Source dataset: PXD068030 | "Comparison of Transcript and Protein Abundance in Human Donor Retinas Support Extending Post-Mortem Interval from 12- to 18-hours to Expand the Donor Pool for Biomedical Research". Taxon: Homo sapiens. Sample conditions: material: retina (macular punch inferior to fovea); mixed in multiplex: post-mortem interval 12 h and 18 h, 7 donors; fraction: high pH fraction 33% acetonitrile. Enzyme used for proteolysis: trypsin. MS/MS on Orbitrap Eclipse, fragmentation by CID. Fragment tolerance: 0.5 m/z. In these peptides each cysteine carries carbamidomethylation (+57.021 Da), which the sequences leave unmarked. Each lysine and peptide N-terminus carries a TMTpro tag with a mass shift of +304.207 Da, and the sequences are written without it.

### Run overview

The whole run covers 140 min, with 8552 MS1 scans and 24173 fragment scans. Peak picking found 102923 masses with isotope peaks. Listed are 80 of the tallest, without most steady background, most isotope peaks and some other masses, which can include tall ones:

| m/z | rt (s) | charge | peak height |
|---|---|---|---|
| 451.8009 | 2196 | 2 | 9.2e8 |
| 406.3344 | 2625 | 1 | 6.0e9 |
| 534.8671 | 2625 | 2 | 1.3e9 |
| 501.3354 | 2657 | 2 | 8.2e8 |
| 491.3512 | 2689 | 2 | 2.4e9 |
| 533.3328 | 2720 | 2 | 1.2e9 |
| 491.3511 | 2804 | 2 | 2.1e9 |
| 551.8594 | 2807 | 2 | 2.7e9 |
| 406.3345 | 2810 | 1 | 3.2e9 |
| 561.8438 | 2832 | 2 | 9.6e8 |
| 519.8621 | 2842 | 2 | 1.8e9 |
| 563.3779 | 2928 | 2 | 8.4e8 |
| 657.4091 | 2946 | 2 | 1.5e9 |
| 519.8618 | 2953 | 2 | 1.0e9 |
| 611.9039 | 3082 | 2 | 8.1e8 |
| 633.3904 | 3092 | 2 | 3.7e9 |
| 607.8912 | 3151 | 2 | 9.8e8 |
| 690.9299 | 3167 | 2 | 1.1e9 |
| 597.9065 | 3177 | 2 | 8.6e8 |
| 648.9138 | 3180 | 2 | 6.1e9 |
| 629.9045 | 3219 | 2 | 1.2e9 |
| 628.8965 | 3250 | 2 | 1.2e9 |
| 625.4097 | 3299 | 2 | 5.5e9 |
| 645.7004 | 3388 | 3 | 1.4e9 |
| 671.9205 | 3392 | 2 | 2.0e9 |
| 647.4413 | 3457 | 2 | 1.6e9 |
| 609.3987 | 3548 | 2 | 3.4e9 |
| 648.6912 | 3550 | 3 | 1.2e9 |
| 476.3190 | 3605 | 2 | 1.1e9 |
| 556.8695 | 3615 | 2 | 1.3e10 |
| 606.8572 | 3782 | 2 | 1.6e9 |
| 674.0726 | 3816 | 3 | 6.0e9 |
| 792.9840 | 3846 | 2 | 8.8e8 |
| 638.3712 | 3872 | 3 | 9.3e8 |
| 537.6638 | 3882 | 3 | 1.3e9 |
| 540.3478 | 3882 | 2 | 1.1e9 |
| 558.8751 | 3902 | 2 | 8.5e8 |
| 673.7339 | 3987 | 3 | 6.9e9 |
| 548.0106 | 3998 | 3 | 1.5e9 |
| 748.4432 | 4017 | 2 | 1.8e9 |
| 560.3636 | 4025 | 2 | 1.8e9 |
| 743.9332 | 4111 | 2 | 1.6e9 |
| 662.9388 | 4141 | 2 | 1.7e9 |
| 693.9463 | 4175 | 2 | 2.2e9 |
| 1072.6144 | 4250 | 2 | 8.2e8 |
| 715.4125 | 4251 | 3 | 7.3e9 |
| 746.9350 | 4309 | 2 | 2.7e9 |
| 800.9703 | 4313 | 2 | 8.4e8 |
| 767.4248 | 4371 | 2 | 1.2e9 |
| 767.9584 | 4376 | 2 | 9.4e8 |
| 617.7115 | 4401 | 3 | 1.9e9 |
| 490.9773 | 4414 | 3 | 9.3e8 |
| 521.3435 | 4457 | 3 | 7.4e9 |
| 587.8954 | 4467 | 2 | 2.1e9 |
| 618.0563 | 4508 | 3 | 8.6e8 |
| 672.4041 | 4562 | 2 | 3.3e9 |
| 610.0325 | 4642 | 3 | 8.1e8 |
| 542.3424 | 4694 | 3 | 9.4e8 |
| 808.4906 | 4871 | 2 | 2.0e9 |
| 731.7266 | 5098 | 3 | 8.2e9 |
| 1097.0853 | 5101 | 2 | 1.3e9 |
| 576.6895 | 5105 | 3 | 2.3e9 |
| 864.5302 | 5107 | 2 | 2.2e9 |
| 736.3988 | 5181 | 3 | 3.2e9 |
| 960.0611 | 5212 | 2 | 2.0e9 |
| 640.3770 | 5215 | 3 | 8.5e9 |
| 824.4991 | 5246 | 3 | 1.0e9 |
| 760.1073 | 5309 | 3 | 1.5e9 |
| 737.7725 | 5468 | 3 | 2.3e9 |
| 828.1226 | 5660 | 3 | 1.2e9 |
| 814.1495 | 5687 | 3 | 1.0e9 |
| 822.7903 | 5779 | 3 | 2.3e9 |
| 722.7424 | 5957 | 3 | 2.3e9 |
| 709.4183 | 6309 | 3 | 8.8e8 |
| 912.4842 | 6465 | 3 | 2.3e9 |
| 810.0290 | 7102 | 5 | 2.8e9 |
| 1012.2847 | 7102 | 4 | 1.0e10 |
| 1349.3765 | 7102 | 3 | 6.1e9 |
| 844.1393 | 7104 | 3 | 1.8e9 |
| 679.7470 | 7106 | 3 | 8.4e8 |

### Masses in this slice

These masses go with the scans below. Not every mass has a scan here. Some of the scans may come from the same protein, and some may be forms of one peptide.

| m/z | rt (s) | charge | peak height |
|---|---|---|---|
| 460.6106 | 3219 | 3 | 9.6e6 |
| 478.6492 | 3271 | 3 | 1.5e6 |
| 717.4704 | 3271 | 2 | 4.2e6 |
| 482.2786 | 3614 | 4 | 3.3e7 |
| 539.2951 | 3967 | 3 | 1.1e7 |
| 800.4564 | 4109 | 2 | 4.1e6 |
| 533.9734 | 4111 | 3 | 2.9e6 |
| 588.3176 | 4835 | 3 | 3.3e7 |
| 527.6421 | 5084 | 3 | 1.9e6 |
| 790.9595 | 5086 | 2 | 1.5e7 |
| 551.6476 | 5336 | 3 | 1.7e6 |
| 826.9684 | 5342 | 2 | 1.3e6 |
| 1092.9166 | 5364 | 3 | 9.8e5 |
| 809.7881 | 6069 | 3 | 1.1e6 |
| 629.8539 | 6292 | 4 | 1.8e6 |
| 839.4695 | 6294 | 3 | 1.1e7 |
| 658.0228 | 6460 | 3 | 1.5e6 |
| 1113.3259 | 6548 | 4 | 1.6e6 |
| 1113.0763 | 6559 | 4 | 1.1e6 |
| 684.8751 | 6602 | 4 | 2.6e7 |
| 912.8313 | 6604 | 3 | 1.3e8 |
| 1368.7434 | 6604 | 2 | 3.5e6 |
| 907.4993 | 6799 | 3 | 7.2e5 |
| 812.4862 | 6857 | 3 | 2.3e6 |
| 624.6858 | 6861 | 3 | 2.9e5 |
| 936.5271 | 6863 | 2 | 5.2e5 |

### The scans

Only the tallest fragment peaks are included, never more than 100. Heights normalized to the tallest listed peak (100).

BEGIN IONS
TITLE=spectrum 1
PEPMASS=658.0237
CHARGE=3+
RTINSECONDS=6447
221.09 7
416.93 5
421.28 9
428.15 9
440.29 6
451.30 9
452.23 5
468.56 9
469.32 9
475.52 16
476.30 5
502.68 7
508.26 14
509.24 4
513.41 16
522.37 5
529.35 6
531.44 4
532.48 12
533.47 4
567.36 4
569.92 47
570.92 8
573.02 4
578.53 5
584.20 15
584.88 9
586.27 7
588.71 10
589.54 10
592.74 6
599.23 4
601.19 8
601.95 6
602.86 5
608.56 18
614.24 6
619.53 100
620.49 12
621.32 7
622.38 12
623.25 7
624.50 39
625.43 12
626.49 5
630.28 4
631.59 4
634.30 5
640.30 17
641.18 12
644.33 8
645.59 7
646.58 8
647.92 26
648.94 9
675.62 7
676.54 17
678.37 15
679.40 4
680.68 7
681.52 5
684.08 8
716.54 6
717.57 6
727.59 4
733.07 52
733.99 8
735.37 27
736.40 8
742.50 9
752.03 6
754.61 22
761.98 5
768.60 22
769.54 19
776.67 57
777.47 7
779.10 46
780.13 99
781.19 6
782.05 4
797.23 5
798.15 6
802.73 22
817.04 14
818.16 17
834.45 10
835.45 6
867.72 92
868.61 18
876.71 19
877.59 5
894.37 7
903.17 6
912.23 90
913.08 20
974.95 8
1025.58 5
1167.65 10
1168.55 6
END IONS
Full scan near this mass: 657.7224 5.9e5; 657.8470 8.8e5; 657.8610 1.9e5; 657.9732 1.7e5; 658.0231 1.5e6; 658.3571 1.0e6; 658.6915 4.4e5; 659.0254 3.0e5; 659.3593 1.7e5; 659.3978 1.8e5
Fragment ions:
  221.09 y2 +AM
  421.28 y4 +TV
  508.26 y5 +S
  678.37 y7 +GL
  735.37 y8 +G
  834.45 y9 +V
  1025.58 b7
  569.92 b8²⁺ +I
  619.53 b9²⁺ +V
  647.92 b10²⁺ +G
  676.54 b11²⁺ +G
  733.07 b12²⁺ +L
  776.67 b13²⁺ +S
  876.71 b15²⁺ +TV
  912.23 b16²⁺ +A
  818.16 b14-H2O²⁺
  867.72 b15-H2O²⁺
  509.24 y5 M+1
  679.40 y7 M+1
  736.40 y8 M+1
  835.45 y9 M+1
Hits: {"AAWYTAGIVGGLSTVAM": 0.90}

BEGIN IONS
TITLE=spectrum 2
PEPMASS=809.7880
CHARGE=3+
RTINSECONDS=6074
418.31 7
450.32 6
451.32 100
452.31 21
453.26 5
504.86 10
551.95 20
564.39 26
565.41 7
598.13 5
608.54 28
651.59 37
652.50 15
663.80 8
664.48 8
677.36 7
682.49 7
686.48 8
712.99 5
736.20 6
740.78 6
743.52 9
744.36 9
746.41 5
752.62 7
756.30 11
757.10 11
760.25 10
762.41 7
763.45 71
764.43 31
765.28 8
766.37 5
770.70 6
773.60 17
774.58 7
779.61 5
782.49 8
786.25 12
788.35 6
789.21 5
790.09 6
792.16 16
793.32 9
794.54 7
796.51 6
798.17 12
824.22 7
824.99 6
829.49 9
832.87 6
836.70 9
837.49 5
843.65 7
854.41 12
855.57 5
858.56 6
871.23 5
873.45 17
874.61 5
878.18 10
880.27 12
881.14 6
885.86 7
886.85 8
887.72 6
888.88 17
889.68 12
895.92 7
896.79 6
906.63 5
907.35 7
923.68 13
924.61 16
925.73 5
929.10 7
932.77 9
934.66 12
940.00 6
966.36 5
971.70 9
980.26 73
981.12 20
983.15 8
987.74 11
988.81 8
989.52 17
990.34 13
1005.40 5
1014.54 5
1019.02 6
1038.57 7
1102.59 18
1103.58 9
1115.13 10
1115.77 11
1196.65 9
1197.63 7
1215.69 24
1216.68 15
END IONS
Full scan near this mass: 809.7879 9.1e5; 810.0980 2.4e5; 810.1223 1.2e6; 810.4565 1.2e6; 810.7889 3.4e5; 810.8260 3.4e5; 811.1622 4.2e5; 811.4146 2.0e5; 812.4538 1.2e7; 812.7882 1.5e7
Fragment ions:
  451.32 y1 +K
  564.39 y2 +L
  924.61 y5 +LCS
  1038.57 y6 +N
  418.31 b1 +I
  664.48 b3 +DM
  763.45 b4 +V
  989.52 b6 +PE
  1102.59 b7 +L
  1215.69 b8 +L
  608.54 b8²⁺
  888.88 b13²⁺
  932.77 b14²⁺ +S
  686.48 b10-H2O²⁺
  743.52 b11-H2O²⁺
  923.68 b14-H2O²⁺
  980.26 b15-H2O²⁺
  651.59 y3 or b9²⁺
  452.31 y1 M+1
  565.41 y2 M+1
  764.43 b4 M+1
  925.73 y5 M+1
  990.34 b6 M+1
  1103.58 b7 M+1
  1216.68 b8 M+1
Hits: {"IDMVPELLSSNLCSLK": 0.99}

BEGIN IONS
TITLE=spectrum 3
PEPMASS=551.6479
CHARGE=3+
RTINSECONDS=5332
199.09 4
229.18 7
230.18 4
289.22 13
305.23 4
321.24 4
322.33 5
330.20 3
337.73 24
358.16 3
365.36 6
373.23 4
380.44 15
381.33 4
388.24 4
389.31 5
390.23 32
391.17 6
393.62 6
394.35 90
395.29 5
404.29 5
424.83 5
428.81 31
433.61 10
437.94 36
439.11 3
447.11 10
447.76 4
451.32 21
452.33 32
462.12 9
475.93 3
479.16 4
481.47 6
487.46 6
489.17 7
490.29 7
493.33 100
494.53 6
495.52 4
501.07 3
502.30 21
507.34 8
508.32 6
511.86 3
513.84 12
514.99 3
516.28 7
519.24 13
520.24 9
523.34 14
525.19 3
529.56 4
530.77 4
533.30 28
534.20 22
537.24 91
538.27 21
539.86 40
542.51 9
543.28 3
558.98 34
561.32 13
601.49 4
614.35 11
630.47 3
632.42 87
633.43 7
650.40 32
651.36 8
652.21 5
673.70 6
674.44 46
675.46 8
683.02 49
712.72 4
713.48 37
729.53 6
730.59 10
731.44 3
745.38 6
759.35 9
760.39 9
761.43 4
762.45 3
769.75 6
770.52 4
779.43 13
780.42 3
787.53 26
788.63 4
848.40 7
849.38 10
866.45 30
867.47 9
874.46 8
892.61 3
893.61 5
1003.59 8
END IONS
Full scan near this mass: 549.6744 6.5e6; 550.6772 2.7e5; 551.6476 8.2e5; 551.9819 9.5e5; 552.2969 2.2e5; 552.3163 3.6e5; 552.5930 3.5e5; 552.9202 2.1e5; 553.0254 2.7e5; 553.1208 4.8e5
Fragment ions:
  289.22 y2 +NR
  390.23 y3 +T
  537.24 y4 +F
  650.40 y5 +L
  779.43 y6 +E
  866.45 y7 +S
  433.61 y7²⁺
  561.32 b3 +AGQ
  674.44 b4 +L
  337.73 b4²⁺
  787.53 b5 +L
  874.46 b6 +S
  437.94 b6²⁺
  1003.59 b7 +E
  502.30 b7²⁺
  558.98 b8²⁺ +L
  632.42 b9²⁺ +F
  683.02 b10²⁺ +T
  373.23 y3-NH3
  519.24 y4-H2O
  849.38 y7-NH3
  428.81 b6-H2O²⁺
  493.33 b7-H2O²⁺
  533.30 a3
  391.17 y3 M+1
  538.27 y4 M+1
  651.36 y5 M+1
  675.46 b4 M+1
  780.42 y6 M+1
  788.63 b5 M+1
  867.47 y7 M+1
Hits: {"AGQLLSELFTNR": 0.95, "AGQLISELFTNR": 0.05}
I/L variants: identical fragment masses.

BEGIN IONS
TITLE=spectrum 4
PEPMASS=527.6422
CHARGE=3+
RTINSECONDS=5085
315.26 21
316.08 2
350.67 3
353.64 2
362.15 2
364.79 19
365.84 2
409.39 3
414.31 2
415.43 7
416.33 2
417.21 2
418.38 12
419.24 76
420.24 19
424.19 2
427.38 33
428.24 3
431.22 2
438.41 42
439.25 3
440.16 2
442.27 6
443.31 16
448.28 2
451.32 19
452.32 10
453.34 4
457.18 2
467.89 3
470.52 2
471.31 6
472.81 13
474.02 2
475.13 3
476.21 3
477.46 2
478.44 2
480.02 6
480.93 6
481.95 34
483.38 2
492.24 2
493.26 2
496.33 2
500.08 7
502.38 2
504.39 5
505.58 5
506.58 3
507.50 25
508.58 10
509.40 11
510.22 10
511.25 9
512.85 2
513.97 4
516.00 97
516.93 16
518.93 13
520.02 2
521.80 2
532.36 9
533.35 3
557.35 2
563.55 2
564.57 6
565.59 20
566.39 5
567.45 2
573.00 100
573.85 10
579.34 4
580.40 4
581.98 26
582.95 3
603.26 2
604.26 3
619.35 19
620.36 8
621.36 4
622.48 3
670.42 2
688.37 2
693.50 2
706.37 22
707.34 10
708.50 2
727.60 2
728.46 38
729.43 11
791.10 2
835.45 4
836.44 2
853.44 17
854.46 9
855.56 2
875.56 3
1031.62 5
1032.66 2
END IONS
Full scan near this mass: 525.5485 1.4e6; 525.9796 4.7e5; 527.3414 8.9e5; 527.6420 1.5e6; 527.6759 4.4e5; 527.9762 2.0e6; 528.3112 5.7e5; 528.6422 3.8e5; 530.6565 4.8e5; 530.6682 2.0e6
Fragment ions:
  619.35 y5
  706.37 y6 +S
  853.44 y7 +F
  427.38 y7²⁺
  728.46 b4
  364.79 b4²⁺
  875.56 b5 +F
  438.41 b5²⁺
  481.95 b6²⁺ +S
  418.38 y7-H2O²⁺
  472.81 b6-H2O²⁺
  504.39 a2
  419.24 y3 or b1
  532.36 y4 or b2
  573.00 b8-H2O²⁺ or y10-H2O²⁺
  581.98 y10²⁺ or b8²⁺
  620.36 y5 M+1
  707.34 y6 M+1
  729.43 b4 M+1
  854.46 y7 M+1
Hits: {"NLPVFSSLPFR": 0.98}

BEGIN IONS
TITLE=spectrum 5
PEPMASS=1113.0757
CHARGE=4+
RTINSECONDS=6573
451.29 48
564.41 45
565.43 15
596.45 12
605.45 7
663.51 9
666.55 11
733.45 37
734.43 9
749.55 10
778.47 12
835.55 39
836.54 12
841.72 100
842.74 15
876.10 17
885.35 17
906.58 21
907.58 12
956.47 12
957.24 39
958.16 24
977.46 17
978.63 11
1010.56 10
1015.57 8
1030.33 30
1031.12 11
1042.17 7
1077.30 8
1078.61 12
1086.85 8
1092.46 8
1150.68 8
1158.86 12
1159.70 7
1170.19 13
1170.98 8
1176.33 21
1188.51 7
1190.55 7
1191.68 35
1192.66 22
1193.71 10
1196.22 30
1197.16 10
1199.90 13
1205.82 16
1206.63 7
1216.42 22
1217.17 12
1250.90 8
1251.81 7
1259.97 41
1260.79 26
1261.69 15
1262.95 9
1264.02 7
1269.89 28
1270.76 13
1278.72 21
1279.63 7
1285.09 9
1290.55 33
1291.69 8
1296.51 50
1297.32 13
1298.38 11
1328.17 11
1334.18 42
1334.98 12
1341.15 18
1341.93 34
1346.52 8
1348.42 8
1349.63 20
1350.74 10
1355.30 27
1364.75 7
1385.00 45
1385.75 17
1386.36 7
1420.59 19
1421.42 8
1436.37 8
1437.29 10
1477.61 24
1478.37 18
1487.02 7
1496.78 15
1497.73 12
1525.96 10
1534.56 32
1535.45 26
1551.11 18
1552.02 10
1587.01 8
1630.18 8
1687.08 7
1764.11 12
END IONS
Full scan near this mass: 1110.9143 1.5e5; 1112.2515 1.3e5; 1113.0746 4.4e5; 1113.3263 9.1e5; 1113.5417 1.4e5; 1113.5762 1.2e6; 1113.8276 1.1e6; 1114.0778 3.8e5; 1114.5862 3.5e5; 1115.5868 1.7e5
Fragment ions:
  451.29 y1 +K
  564.41 y2 +I
  663.51 y3 +V
  778.47 y4 +D
  835.55 y5 +G
  906.58 y6 +A
  1078.61 y8 +TA
  1364.75 y11 +SQA
  1030.33 y17²⁺
  1086.85 y18²⁺ +L
  1158.86 y20²⁺ +SG
  1216.42 y21²⁺ +D
  1259.97 y22²⁺ +S
  1341.15 y23²⁺ +Y
  1385.00 y24²⁺ +S
  1420.59 y25²⁺ +A
  1551.11 y27²⁺ +FN
  1630.18 y29²⁺ +SA
  605.45 b3 +ATQ
  733.45 b4 +Q
  977.46 b6 +PF
  1092.46 b7 +D
  1191.68 b8 +V
  1278.72 b9 +S
  1349.63 b10 +A
  1496.78 b11 +F
  1196.22 b20²⁺
  1269.89 b21²⁺ +F
  1436.37 b24²⁺ +GIY
  1487.02 b25²⁺ +T
  1534.56 b26-H2O²⁺
  1477.61 y26²⁺ or b25-H2O²⁺
  565.43 y2 M+1
  734.43 b4 M+1
  836.54 y5 M+1
  907.58 y6 M+1
  978.63 b6 M+1
  1192.66 b8 M+1
  1279.63 b9 M+1
  1350.74 b10 M+1
  1497.73 b11 M+1
Hits: {"ATQQPFDVSAFNASYSDSGLFGIYTISQATAAGDVIK": 0.99}

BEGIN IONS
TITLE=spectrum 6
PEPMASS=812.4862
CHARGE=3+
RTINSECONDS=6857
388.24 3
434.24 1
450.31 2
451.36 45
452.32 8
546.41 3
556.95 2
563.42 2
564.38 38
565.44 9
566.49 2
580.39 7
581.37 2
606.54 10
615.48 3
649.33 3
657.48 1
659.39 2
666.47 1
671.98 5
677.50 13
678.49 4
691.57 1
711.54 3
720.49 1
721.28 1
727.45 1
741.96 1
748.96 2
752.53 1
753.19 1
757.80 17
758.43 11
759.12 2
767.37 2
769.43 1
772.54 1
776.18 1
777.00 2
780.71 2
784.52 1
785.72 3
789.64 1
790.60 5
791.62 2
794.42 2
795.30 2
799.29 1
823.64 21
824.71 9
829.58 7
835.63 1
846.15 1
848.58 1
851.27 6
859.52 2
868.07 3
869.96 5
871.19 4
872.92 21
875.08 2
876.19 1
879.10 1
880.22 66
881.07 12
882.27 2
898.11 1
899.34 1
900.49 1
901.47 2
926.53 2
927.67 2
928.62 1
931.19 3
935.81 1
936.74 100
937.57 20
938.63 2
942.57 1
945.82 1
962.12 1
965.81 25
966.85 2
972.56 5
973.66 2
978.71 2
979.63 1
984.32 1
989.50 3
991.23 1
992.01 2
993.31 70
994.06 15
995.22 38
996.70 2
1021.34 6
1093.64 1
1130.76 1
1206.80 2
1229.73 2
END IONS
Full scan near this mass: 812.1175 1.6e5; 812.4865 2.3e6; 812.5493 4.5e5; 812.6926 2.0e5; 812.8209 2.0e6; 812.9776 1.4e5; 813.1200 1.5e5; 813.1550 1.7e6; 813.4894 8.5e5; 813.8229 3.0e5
Fragment ions:
  451.36 y1 +K
  564.38 y2 +L
  677.50 y3 +L
  790.60 y4 +L
  978.71 y6 +GM
  649.33 b3 +ESQ
  972.56 b6 +PLL
  615.48 b9²⁺ +GTV
  671.98 b10²⁺ +I
  757.80 b12²⁺ +DG
  823.64 b13²⁺ +M
  880.22 b14²⁺ +L
  936.74 b15²⁺ +L
  993.31 b16²⁺ +L
  546.41 y2-H2O
  556.95 b8-H2O²⁺
  606.54 b9-H2O²⁺
  748.96 b12-H2O²⁺
  452.32 y1 M+1
  565.44 y2 M+1
  678.49 y3 M+1
  791.62 y4 M+1
  973.66 b6 M+1
  979.63 y6 M+1
Hits: {"ESQPLLGTVIDGMLLLK": 0.99}

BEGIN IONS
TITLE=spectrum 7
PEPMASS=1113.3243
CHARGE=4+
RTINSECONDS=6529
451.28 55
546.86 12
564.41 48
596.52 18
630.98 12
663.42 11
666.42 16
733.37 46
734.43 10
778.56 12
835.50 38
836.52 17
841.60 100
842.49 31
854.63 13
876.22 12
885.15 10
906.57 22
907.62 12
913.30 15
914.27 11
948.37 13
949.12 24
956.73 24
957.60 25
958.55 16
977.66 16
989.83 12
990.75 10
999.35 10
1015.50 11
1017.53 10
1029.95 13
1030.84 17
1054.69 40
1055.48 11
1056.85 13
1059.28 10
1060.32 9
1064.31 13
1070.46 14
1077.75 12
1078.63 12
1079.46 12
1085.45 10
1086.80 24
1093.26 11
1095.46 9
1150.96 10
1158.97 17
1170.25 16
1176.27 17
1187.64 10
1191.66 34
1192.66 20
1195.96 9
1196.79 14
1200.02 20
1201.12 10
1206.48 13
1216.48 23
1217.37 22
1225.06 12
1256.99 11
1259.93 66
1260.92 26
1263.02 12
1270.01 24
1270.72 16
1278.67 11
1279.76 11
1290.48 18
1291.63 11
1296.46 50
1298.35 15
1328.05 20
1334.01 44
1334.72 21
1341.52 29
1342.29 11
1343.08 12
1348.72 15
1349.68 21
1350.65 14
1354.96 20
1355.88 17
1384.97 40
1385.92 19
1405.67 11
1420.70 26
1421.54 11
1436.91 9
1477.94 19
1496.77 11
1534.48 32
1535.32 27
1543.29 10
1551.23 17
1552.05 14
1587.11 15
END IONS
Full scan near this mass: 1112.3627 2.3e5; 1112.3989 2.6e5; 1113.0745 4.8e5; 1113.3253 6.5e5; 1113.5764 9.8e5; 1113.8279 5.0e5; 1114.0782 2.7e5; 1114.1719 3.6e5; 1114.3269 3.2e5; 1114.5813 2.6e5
Fragment ions:
  451.28 y1 +K
  564.41 y2 +I
  663.42 y3 +V
  778.56 y4 +D
  835.50 y5 +G
  906.57 y6 +A
  977.66 y7 +A
  1078.63 y8 +T
  1086.80 y18²⁺
  1259.93 y22²⁺
  1384.97 y24²⁺ +SY
  1420.70 y25²⁺ +A
  733.37 b4
  1191.66 b8
  1278.67 b9 +S
  1349.68 b10 +A
  1496.77 b11 +F
  841.60 b13²⁺ +NA
  1298.35 b22²⁺
  1543.29 b26²⁺
  1534.48 b26-H2O²⁺
  734.43 b4 M+1
  836.52 y5 M+1
  907.62 y6 M+1
  1192.66 b8 M+1
  1279.76 b9 M+1
  1350.65 b10 M+1
Hits: {"ATQQPFDVSAFNASYSDSGLFGIYTISQATAAGDVIK with an M+1 precursor": 0.90}

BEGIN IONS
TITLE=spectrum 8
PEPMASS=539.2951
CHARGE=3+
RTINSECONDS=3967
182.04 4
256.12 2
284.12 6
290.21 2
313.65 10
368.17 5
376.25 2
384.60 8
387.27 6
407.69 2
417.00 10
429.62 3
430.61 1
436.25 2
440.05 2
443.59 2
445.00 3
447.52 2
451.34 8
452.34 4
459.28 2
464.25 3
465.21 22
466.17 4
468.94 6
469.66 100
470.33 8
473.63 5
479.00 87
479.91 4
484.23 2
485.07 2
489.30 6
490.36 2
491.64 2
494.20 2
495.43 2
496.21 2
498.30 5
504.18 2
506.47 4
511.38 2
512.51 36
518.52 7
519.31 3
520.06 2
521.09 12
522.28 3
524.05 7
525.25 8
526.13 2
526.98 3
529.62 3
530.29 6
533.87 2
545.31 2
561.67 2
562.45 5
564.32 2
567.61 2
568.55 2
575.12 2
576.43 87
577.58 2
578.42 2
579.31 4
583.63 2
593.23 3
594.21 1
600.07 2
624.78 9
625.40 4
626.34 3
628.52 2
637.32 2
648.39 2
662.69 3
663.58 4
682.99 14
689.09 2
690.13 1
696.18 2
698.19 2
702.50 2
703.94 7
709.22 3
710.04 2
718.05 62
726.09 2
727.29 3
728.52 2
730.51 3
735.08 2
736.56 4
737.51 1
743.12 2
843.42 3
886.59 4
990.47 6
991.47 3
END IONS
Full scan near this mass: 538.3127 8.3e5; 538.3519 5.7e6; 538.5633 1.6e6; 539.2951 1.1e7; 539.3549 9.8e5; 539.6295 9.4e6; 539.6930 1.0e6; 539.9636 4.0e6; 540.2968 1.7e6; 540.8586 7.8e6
Fragment ions:
  182.04 y1 +Y
  368.17 y2 +W
  465.21 y3 +P
  593.23 y4 +Q
  843.42 y6 +IH
  990.47 y7 +F
  489.30 b2 +AI
  313.65 b3²⁺ +H
  886.59 b5 +FI
  512.51 b6²⁺ +H
  576.43 b7²⁺ +Q
  384.60 b7³⁺
  624.78 b8²⁺ +P
  417.00 b8³⁺
  718.05 b9²⁺ +W
  479.00 b9³⁺
  466.17 y3 M+1
  490.36 b2 M+1
  594.21 y4 M+1
  991.47 y7 M+1
Hits: {"AIHFIHQPWY": 0.99}

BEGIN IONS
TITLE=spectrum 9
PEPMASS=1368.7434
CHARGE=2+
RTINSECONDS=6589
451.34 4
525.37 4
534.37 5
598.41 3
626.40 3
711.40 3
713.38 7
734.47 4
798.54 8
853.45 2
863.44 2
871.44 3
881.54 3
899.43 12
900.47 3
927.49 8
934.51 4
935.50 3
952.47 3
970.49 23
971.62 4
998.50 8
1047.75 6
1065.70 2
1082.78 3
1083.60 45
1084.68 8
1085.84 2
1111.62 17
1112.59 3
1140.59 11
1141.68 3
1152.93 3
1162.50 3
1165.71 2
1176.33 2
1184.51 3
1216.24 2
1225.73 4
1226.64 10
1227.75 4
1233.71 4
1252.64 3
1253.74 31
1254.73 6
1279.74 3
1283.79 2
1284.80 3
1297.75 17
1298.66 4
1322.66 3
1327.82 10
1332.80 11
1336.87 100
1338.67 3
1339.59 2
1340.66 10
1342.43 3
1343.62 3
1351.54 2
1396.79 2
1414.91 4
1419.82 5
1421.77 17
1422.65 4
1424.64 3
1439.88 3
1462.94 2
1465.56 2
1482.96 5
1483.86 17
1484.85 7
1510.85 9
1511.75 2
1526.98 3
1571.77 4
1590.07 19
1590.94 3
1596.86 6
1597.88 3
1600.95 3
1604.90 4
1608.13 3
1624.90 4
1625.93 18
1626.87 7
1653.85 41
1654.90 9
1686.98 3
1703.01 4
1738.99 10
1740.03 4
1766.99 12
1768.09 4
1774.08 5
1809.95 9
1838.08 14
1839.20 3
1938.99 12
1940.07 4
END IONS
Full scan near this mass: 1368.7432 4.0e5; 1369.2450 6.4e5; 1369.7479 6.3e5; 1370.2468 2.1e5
Fragment ions:
  451.34 y1 +K
  711.40 y3 +IM[+15.9949]
  798.54 y4 +S
  927.49 y5 +E
  998.50 y6 +A
  1111.62 y7 +L
  1226.64 y8 +D
  1297.75 y9 +A
  1396.79 y10 +V
  1483.86 y11 +S
  1596.86 y12 +L
  1653.85 y13 +G
  1766.99 y14 +I
  1838.08 y15 +A
  525.37 b2 +GY
  626.40 b3 +T
  713.38 b4 +S
  899.43 b5 +W
  970.49 b6 +A
  1083.60 b7 +I
  1140.59 b8 +G
  1253.74 b9 +L
  1340.66 b10 +S
  1439.88 b11 +V
  1510.85 b12 +A
  1625.93 b13 +D
  1738.99 b14 +L
  1809.95 b15 +A
  1938.99 b16 +E
  1279.74 y9-H2O
  881.54 b5-H2O
  952.47 b6-H2O
  1065.70 b7-H2O
  1322.66 b10-H2O
  1421.77 b11-H2O
  871.44 a5
  1225.73 a9
  900.47 b5 M+1
  971.62 b6 M+1
  1084.68 b7 M+1
  1141.68 b8 M+1
  1227.75 y8 M+1
  1254.73 b9 M+1
  1298.66 y9 M+1
  1422.65 b11-H2O M+1
  1484.85 y11 M+1
  1511.75 b12 M+1
  1626.87 b13 M+1
  1654.90 y13 M+1
  1740.03 b14 M+1
  1768.09 y14 M+1
  1839.20 y15 M+1
  1940.07 b16 M+1
Hits: {"GYTSWAIGLSVADLAESIM[+15.9949]K": 0.99}

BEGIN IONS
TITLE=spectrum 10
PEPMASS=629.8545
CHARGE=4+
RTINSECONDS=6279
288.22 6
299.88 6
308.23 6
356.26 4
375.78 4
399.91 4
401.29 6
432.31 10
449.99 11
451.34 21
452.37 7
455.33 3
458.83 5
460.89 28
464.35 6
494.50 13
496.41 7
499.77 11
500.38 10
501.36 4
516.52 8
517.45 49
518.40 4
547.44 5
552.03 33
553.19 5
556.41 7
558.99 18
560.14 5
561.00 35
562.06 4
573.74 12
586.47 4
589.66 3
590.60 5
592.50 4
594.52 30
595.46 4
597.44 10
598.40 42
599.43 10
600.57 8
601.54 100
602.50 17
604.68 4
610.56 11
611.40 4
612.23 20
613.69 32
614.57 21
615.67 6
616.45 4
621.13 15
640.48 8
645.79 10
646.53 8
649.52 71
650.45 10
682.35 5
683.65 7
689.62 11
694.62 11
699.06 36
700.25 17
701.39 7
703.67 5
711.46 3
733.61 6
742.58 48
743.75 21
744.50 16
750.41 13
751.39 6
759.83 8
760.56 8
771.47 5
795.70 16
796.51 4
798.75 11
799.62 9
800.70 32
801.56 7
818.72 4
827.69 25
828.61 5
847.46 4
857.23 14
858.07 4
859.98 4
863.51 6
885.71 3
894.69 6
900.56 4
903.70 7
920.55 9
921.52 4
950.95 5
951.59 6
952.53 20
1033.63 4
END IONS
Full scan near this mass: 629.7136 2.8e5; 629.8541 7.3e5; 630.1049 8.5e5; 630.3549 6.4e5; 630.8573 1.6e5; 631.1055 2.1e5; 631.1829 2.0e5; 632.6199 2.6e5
Against scan 9, this peptide measures about 220.08 Da lighter. Recurring here: scan 9's y1 and y3. Moved by the same mass: scan 9's b6 to 750.41 (b4 here), b7 to 863.51 (b5 here), b8 to 920.55 (b6 here).
Fragment ions:
  451.34 y1 +K
  598.40 y2 +M[+15.9949]
  711.46 y3 +I
  499.77 y6²⁺ +AES
  649.52 y9²⁺ +ADL
  699.06 y10²⁺ +V
  742.58 y11²⁺ +S
  827.69 y13²⁺ +GL
  750.41 b4
  863.51 b5 +I
  920.55 b6 +G
  517.45 b7²⁺ +L
  561.00 b8²⁺ +S
  610.56 b9²⁺ +V
  645.79 b10²⁺ +A
  759.83 b12²⁺ +DL
  795.70 b13²⁺ +A
  601.54 b9-H2O²⁺
  452.37 y1 M+1
  599.43 y2 M+1
  751.39 b4 M+1
  921.52 b6 M+1
Hits: {"TSWAIGLSVADLAESIM[+15.9949]K": 0.99}

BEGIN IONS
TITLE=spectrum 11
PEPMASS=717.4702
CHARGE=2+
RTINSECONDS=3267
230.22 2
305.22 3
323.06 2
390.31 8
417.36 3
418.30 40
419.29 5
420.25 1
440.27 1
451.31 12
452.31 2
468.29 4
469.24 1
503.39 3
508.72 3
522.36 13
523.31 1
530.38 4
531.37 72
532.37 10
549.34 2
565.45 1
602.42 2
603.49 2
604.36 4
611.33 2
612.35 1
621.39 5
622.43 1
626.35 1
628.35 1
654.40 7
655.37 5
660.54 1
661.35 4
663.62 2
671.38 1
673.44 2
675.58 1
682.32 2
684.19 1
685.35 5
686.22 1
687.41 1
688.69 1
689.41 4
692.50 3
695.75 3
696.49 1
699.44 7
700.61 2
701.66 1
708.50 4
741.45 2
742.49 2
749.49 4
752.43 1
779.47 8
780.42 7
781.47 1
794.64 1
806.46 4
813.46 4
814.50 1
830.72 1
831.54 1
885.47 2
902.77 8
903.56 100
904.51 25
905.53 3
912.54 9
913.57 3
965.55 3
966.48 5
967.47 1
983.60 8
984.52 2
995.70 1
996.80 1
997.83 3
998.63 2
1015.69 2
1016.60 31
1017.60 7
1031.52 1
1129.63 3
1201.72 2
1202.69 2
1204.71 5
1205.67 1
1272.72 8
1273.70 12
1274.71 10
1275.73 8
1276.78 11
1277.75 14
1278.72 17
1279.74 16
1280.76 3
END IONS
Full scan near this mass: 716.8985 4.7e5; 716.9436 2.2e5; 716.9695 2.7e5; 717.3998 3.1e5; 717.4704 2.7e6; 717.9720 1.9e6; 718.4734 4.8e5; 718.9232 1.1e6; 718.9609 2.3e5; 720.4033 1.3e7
Fragment ions:
  451.31 y1 +K
  621.39 y3 +GL
  903.56 y6 +ANP
  1016.60 y7 +I
  418.30 b1 +L
  531.37 b2 +I
  813.46 b5 +ANP
  983.60 b7 +GL
  603.49 y3-H2O
  604.36 y3-NH3
  699.44 b4-NH3
  965.55 b7-H2O
  390.31 a1
  503.39 a2
  708.50 prec-H2O²⁺
  419.29 b1 M+1
  452.31 y1 M+1
  532.37 b2 M+1
  622.43 y3 M+1
  700.61 b4-NH3 M+1
  904.51 y6 M+1
  984.52 b7 M+1
  1017.60 y7 M+1
Hits: {"LIANPGLK": 0.85}

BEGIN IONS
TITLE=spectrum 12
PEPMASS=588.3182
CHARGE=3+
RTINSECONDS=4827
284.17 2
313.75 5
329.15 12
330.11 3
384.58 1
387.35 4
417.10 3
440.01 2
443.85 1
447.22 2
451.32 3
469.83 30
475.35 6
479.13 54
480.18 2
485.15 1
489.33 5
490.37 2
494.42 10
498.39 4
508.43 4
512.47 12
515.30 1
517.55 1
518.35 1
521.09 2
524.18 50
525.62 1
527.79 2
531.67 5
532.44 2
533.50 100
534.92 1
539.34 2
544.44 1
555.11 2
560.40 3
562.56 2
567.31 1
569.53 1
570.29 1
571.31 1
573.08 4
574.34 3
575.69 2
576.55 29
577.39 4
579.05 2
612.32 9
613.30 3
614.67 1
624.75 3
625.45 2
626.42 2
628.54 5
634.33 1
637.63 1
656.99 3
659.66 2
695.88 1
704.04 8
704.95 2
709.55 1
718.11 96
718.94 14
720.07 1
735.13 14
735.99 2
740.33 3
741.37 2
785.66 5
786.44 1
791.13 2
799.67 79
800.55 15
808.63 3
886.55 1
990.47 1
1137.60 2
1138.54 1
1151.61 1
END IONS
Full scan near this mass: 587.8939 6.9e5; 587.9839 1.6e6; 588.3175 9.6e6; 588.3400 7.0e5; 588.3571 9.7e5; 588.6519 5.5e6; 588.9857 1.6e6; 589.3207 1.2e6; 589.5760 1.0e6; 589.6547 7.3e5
Compared with scan 8, the neutral mass is about 147.07 Da heavier. The peaks in common include that scan's b2, b3²⁺, b6²⁺, b7²⁺, b9²⁺ and b9³⁺. Moved by the same mass: that scan's y1 to 329.15 (y2 here), y3 to 612.32 (y4 here), y4 to 740.33 (y5 here).
Fragment ions:
  329.15 y2 +YF
  612.32 y4 +PW
  740.33 y5 +Q
  489.33 b2 +AI
  313.75 b3²⁺ +H
  387.35 b4²⁺ +F
  512.47 b6²⁺ +IH
  576.55 b7²⁺ +Q
  718.11 b9²⁺ +PW
  479.13 b9³⁺
  799.67 b10²⁺ +Y
  533.50 b10³⁺
  490.37 b2 M+1
  613.30 y4 M+1
  741.37 y5 M+1
Hits: {"AIHFIHQPWYF": 0.99}

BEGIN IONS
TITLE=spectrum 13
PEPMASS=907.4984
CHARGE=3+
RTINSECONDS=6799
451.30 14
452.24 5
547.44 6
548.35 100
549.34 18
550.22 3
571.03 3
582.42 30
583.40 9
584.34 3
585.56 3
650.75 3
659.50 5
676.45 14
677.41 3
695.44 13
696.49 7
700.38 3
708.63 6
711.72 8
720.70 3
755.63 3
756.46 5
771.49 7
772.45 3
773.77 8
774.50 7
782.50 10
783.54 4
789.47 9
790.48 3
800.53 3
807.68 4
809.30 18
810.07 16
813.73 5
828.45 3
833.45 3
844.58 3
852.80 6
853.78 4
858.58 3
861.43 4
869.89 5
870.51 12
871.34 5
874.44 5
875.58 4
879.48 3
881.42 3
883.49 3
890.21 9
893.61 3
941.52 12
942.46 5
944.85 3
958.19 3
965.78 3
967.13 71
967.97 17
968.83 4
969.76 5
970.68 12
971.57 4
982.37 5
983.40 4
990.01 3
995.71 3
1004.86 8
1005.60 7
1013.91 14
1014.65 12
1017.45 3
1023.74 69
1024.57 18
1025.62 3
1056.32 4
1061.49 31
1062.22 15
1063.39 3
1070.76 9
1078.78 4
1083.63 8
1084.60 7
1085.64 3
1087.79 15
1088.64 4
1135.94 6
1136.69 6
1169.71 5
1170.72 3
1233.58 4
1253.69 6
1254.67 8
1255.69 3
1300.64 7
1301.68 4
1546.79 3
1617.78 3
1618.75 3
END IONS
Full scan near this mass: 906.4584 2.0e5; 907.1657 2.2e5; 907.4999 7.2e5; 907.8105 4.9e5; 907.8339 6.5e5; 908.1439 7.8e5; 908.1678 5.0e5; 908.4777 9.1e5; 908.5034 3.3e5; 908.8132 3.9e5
Compared with scan 9, the neutral mass is about 16.00 Da lighter. Shared peaks include that scan's b7, b9 and y1. Moved by the same mass: that scan's y3 to 695.44, y4 to 782.50.
Fragment ions:
  451.30 y1 +K
  582.42 y2 +M
  695.44 y3 +I
  782.50 y4 +S
  548.35 y7²⁺ +LAE
  1083.63 b7
  1253.69 b9 +GL
  1013.91 b17²⁺
  881.42 b5-H2O
  1061.49 b18-H2O²⁺
  452.24 y1 M+1
  583.40 y2 M+1
  696.49 y3 M+1
  783.54 y4 M+1
Hits: {"GYTSWAIGLSVADLAESIMK": 0.99}

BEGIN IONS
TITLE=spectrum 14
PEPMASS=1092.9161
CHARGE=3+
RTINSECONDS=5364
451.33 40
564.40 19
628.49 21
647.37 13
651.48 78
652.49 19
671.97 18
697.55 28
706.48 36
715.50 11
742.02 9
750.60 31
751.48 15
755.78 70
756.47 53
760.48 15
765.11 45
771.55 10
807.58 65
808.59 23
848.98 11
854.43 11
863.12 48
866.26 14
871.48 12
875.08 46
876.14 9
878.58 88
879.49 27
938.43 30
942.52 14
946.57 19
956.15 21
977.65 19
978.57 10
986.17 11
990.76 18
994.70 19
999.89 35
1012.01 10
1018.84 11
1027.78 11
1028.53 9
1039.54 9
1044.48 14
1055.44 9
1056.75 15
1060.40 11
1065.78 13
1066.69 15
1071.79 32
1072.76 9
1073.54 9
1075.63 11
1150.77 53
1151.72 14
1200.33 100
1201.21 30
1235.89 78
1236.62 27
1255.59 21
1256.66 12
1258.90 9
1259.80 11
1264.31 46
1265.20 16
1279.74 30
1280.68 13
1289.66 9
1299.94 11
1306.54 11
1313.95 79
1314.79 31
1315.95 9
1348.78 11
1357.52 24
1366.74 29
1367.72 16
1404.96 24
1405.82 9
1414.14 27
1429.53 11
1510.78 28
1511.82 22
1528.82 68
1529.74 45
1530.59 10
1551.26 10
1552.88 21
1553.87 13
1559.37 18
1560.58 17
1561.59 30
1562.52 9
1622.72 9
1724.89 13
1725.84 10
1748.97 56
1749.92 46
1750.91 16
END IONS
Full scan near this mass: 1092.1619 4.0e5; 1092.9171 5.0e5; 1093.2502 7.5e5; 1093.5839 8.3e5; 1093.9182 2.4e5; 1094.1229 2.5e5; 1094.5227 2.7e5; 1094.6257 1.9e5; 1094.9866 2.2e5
Fragment ions:
  451.33 y1 +K
  564.40 y2 +L
  651.48 y3 +S
  750.60 y4 +V
  807.58 y5 +G
  878.58 y6 +A
  977.65 y7 +V
  1279.74 y10 +GMN
  1366.74 y11 +S
  1552.88 y12 +W
  1748.97 y14 +PV
  875.08 y14²⁺
  647.37 b3 +GWV
  760.48 b4 +L
  946.57 b6 +GE
  628.49 b9²⁺ +HGD
  671.97 b10²⁺ +S
  715.50 b11²⁺ +S
  1528.82 b12 +V
  765.11 b12²⁺
  1724.89 b14 +PV
  863.12 b14²⁺
  956.15 b15²⁺ +W
  999.89 b16²⁺ +S
  1150.77 b19²⁺ +GMN
  1200.33 b20²⁺ +V
  1235.89 b21²⁺ +A
  1264.31 b22²⁺ +G
  1313.95 b23²⁺ +V
  1357.52 b24²⁺ +S
  1510.78 b12-H2O
  990.76 b16-H2O²⁺
  652.49 y3 M+1
  751.48 y4 M+1
  808.59 y5 M+1
  879.49 y6 M+1
  978.57 y7 M+1
  1280.68 y10 M+1
  1367.72 y11 M+1
  1511.82 b12-H2O M+1
  1529.74 b12 M+1
  1553.87 y12 M+1
  1725.84 b14 M+1
  1749.92 y14 M+1
Hits: {"GWVLGEHGDSSVPVWSGMNVAGVSLK": 0.99}

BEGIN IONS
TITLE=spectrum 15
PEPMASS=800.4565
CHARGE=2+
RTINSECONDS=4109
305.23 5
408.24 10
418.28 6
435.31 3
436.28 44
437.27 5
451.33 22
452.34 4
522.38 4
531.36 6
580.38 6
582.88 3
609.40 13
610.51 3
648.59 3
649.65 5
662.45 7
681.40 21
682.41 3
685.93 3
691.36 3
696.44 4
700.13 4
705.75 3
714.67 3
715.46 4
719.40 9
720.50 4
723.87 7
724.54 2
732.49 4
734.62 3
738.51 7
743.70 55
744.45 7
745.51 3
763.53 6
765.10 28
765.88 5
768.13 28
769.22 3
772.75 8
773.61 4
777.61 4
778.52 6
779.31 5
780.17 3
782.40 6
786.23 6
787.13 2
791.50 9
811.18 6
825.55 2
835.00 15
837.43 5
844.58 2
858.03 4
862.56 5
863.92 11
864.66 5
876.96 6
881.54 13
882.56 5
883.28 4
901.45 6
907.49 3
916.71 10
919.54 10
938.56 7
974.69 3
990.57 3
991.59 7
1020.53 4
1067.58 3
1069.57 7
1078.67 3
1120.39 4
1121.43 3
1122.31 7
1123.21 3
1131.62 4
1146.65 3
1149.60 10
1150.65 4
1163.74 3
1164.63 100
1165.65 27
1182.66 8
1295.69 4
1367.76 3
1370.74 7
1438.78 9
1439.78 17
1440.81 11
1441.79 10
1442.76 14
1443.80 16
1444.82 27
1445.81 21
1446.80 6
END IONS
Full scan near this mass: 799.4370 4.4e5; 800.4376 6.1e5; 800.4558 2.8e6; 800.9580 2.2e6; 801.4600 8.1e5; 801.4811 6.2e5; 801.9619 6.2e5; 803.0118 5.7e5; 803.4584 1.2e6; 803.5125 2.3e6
Fragment ions:
  451.33 y1 +K
  580.38 y2 +E
  681.40 y3 +T
  881.54 y5 +SI
  1067.58 y6 +W
  1164.63 y7 +P
  582.88 y7²⁺
  436.28 b1 +M
  719.40 b3 +PW
  919.54 b5 +SI
  1020.53 b6 +T
  1149.60 b7 +E
  1146.65 y7-H2O
  901.45 b5-H2O
  1131.62 b7-H2O
  408.24 a1
  691.36 a3
  791.50 prec-H2O²⁺
  437.27 b1 M+1
  452.34 y1 M+1
  682.41 y3 M+1
  720.50 b3 M+1
  882.56 y5 M+1
  1150.65 b7 M+1
  1165.65 y7 M+1
Hits: {"MPWSITEK": 0.98}

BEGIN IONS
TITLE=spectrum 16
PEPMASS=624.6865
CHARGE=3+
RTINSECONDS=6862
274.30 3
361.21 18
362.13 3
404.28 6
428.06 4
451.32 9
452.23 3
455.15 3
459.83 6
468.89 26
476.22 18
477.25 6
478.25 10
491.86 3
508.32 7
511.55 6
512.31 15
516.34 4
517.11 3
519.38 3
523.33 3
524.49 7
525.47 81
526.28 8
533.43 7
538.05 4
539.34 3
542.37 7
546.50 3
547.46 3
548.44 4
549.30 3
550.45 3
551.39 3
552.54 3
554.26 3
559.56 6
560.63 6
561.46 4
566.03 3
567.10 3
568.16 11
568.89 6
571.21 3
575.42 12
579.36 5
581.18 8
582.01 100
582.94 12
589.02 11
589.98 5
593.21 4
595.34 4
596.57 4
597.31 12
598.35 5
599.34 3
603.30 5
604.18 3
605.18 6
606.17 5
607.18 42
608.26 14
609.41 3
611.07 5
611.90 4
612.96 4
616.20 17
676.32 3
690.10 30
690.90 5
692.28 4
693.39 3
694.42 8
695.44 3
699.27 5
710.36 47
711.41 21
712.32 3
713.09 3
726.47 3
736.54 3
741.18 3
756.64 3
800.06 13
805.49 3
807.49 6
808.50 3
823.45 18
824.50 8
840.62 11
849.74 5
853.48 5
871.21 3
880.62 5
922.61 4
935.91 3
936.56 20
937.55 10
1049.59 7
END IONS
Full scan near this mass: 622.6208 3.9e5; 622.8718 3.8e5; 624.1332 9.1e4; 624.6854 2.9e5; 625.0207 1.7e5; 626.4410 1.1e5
Fragment ions:
  361.21 y3 +SVR
  476.22 y4 +D
  710.36 y6 +SF
  823.45 y7 +L
  468.89 y8²⁺ +I
  694.42 b3 +FEL
  807.49 b4 +L
  1049.59 b6 +EI
  525.47 b6²⁺
  582.01 b7²⁺ +L
  800.06 b11²⁺
  690.10 b9-H2O²⁺
  840.62 b12-H2O²⁺
  936.56 y8 or b5
  362.13 y3 M+1
  477.25 y4 M+1
  695.44 b3 M+1
  711.41 y6 M+1
  808.50 b4 M+1
  824.50 y7 M+1
Hits: {"FELLEILSFDSVR": 0.99}

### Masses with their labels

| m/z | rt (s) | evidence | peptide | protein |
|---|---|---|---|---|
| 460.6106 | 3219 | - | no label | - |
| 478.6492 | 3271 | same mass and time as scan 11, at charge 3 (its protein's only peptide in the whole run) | LIANPGLK | CACHD1 (rests on one peptide) |
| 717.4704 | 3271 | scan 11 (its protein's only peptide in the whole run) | LIANPGLK | CACHD1 (rests on one peptide) |
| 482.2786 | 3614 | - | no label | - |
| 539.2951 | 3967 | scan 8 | AIHFIHQPWY | RLBP1 |
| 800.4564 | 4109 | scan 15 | MPWSITEK | DIS3 |
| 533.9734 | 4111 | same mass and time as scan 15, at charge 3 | MPWSITEK | DIS3 |
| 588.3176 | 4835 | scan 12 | AIHFIHQPWYF | RLBP1 |
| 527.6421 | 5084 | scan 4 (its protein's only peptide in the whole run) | NLPVFSSLPFR | NR2E3 (rests on one peptide) |
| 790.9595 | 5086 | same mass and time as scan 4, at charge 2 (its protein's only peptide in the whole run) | NLPVFSSLPFR | NR2E3 (rests on one peptide) |
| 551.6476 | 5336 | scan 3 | AGQLLSELFTNR | CES1 (or a close relative) |
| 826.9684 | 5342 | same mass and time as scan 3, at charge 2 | AGQLLSELFTNR | CES1 (or a close relative) |
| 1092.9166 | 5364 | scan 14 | GWVLGEHGDSSVPVWSGMNVAGVSLK | LDHA |
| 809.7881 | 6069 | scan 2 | IDMVPELLSSNLCSLK | DIS3 |
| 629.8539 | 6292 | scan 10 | TSWAIGLSVADLAESIM[+15.9949]K | LDHA |
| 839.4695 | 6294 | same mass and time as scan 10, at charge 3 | TSWAIGLSVADLAESIM[+15.9949]K | LDHA |
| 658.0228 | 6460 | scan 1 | AAWYTAGIVGGLSTVAM | GHITM |
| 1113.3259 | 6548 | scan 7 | ATQQPFDVSAFNASYSDSGLFGIYTISQATAAGDVIK with an M+1 precursor | UQCRC2 |
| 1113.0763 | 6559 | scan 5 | ATQQPFDVSAFNASYSDSGLFGIYTISQATAAGDVIK | UQCRC2 |
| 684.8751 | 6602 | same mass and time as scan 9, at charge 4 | GYTSWAIGLSVADLAESIM[+15.9949]K | LDHA |
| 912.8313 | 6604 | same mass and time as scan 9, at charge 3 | GYTSWAIGLSVADLAESIM[+15.9949]K | LDHA |
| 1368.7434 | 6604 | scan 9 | GYTSWAIGLSVADLAESIM[+15.9949]K | LDHA |
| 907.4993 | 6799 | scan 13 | GYTSWAIGLSVADLAESIMK | LDHA |
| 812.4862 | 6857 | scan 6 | ESQPLLGTVIDGMLLLK | CES1 |
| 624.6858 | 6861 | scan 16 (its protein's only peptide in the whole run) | FELLEILSFDSVR | ATP11A (rests on one peptide) |
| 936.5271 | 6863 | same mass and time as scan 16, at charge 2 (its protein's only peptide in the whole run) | FELLEILSFDSVR | ATP11A (rests on one peptide) |

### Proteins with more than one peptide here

- Scans 2 and 15: 2 peptides of Exosome complex exonuclease RRP44 (DIS3, Q9Y2L1). These scans cover residues 455-462 and 537-552 of its 958 residues.
- Scans 3 and 6: 2 peptides of Liver carboxylesterase 1 (CES1, P23141). These scans cover residues 93-104 and 314-330 of its 567 residues. 1 of the peptides could also come from a close relative.
- Scans 8 and 12: 2 peptides of Retinaldehyde-binding protein 1 (RLBP1, P12271). These scans cover residues 237-247 of its 317 residues.
- Scans 9, 10, 13 and 14: 3 peptides of L-lactate dehydrogenase A chain (LDHA, P00338). These scans cover residues 187-212 and 246-265 of its 332 residues.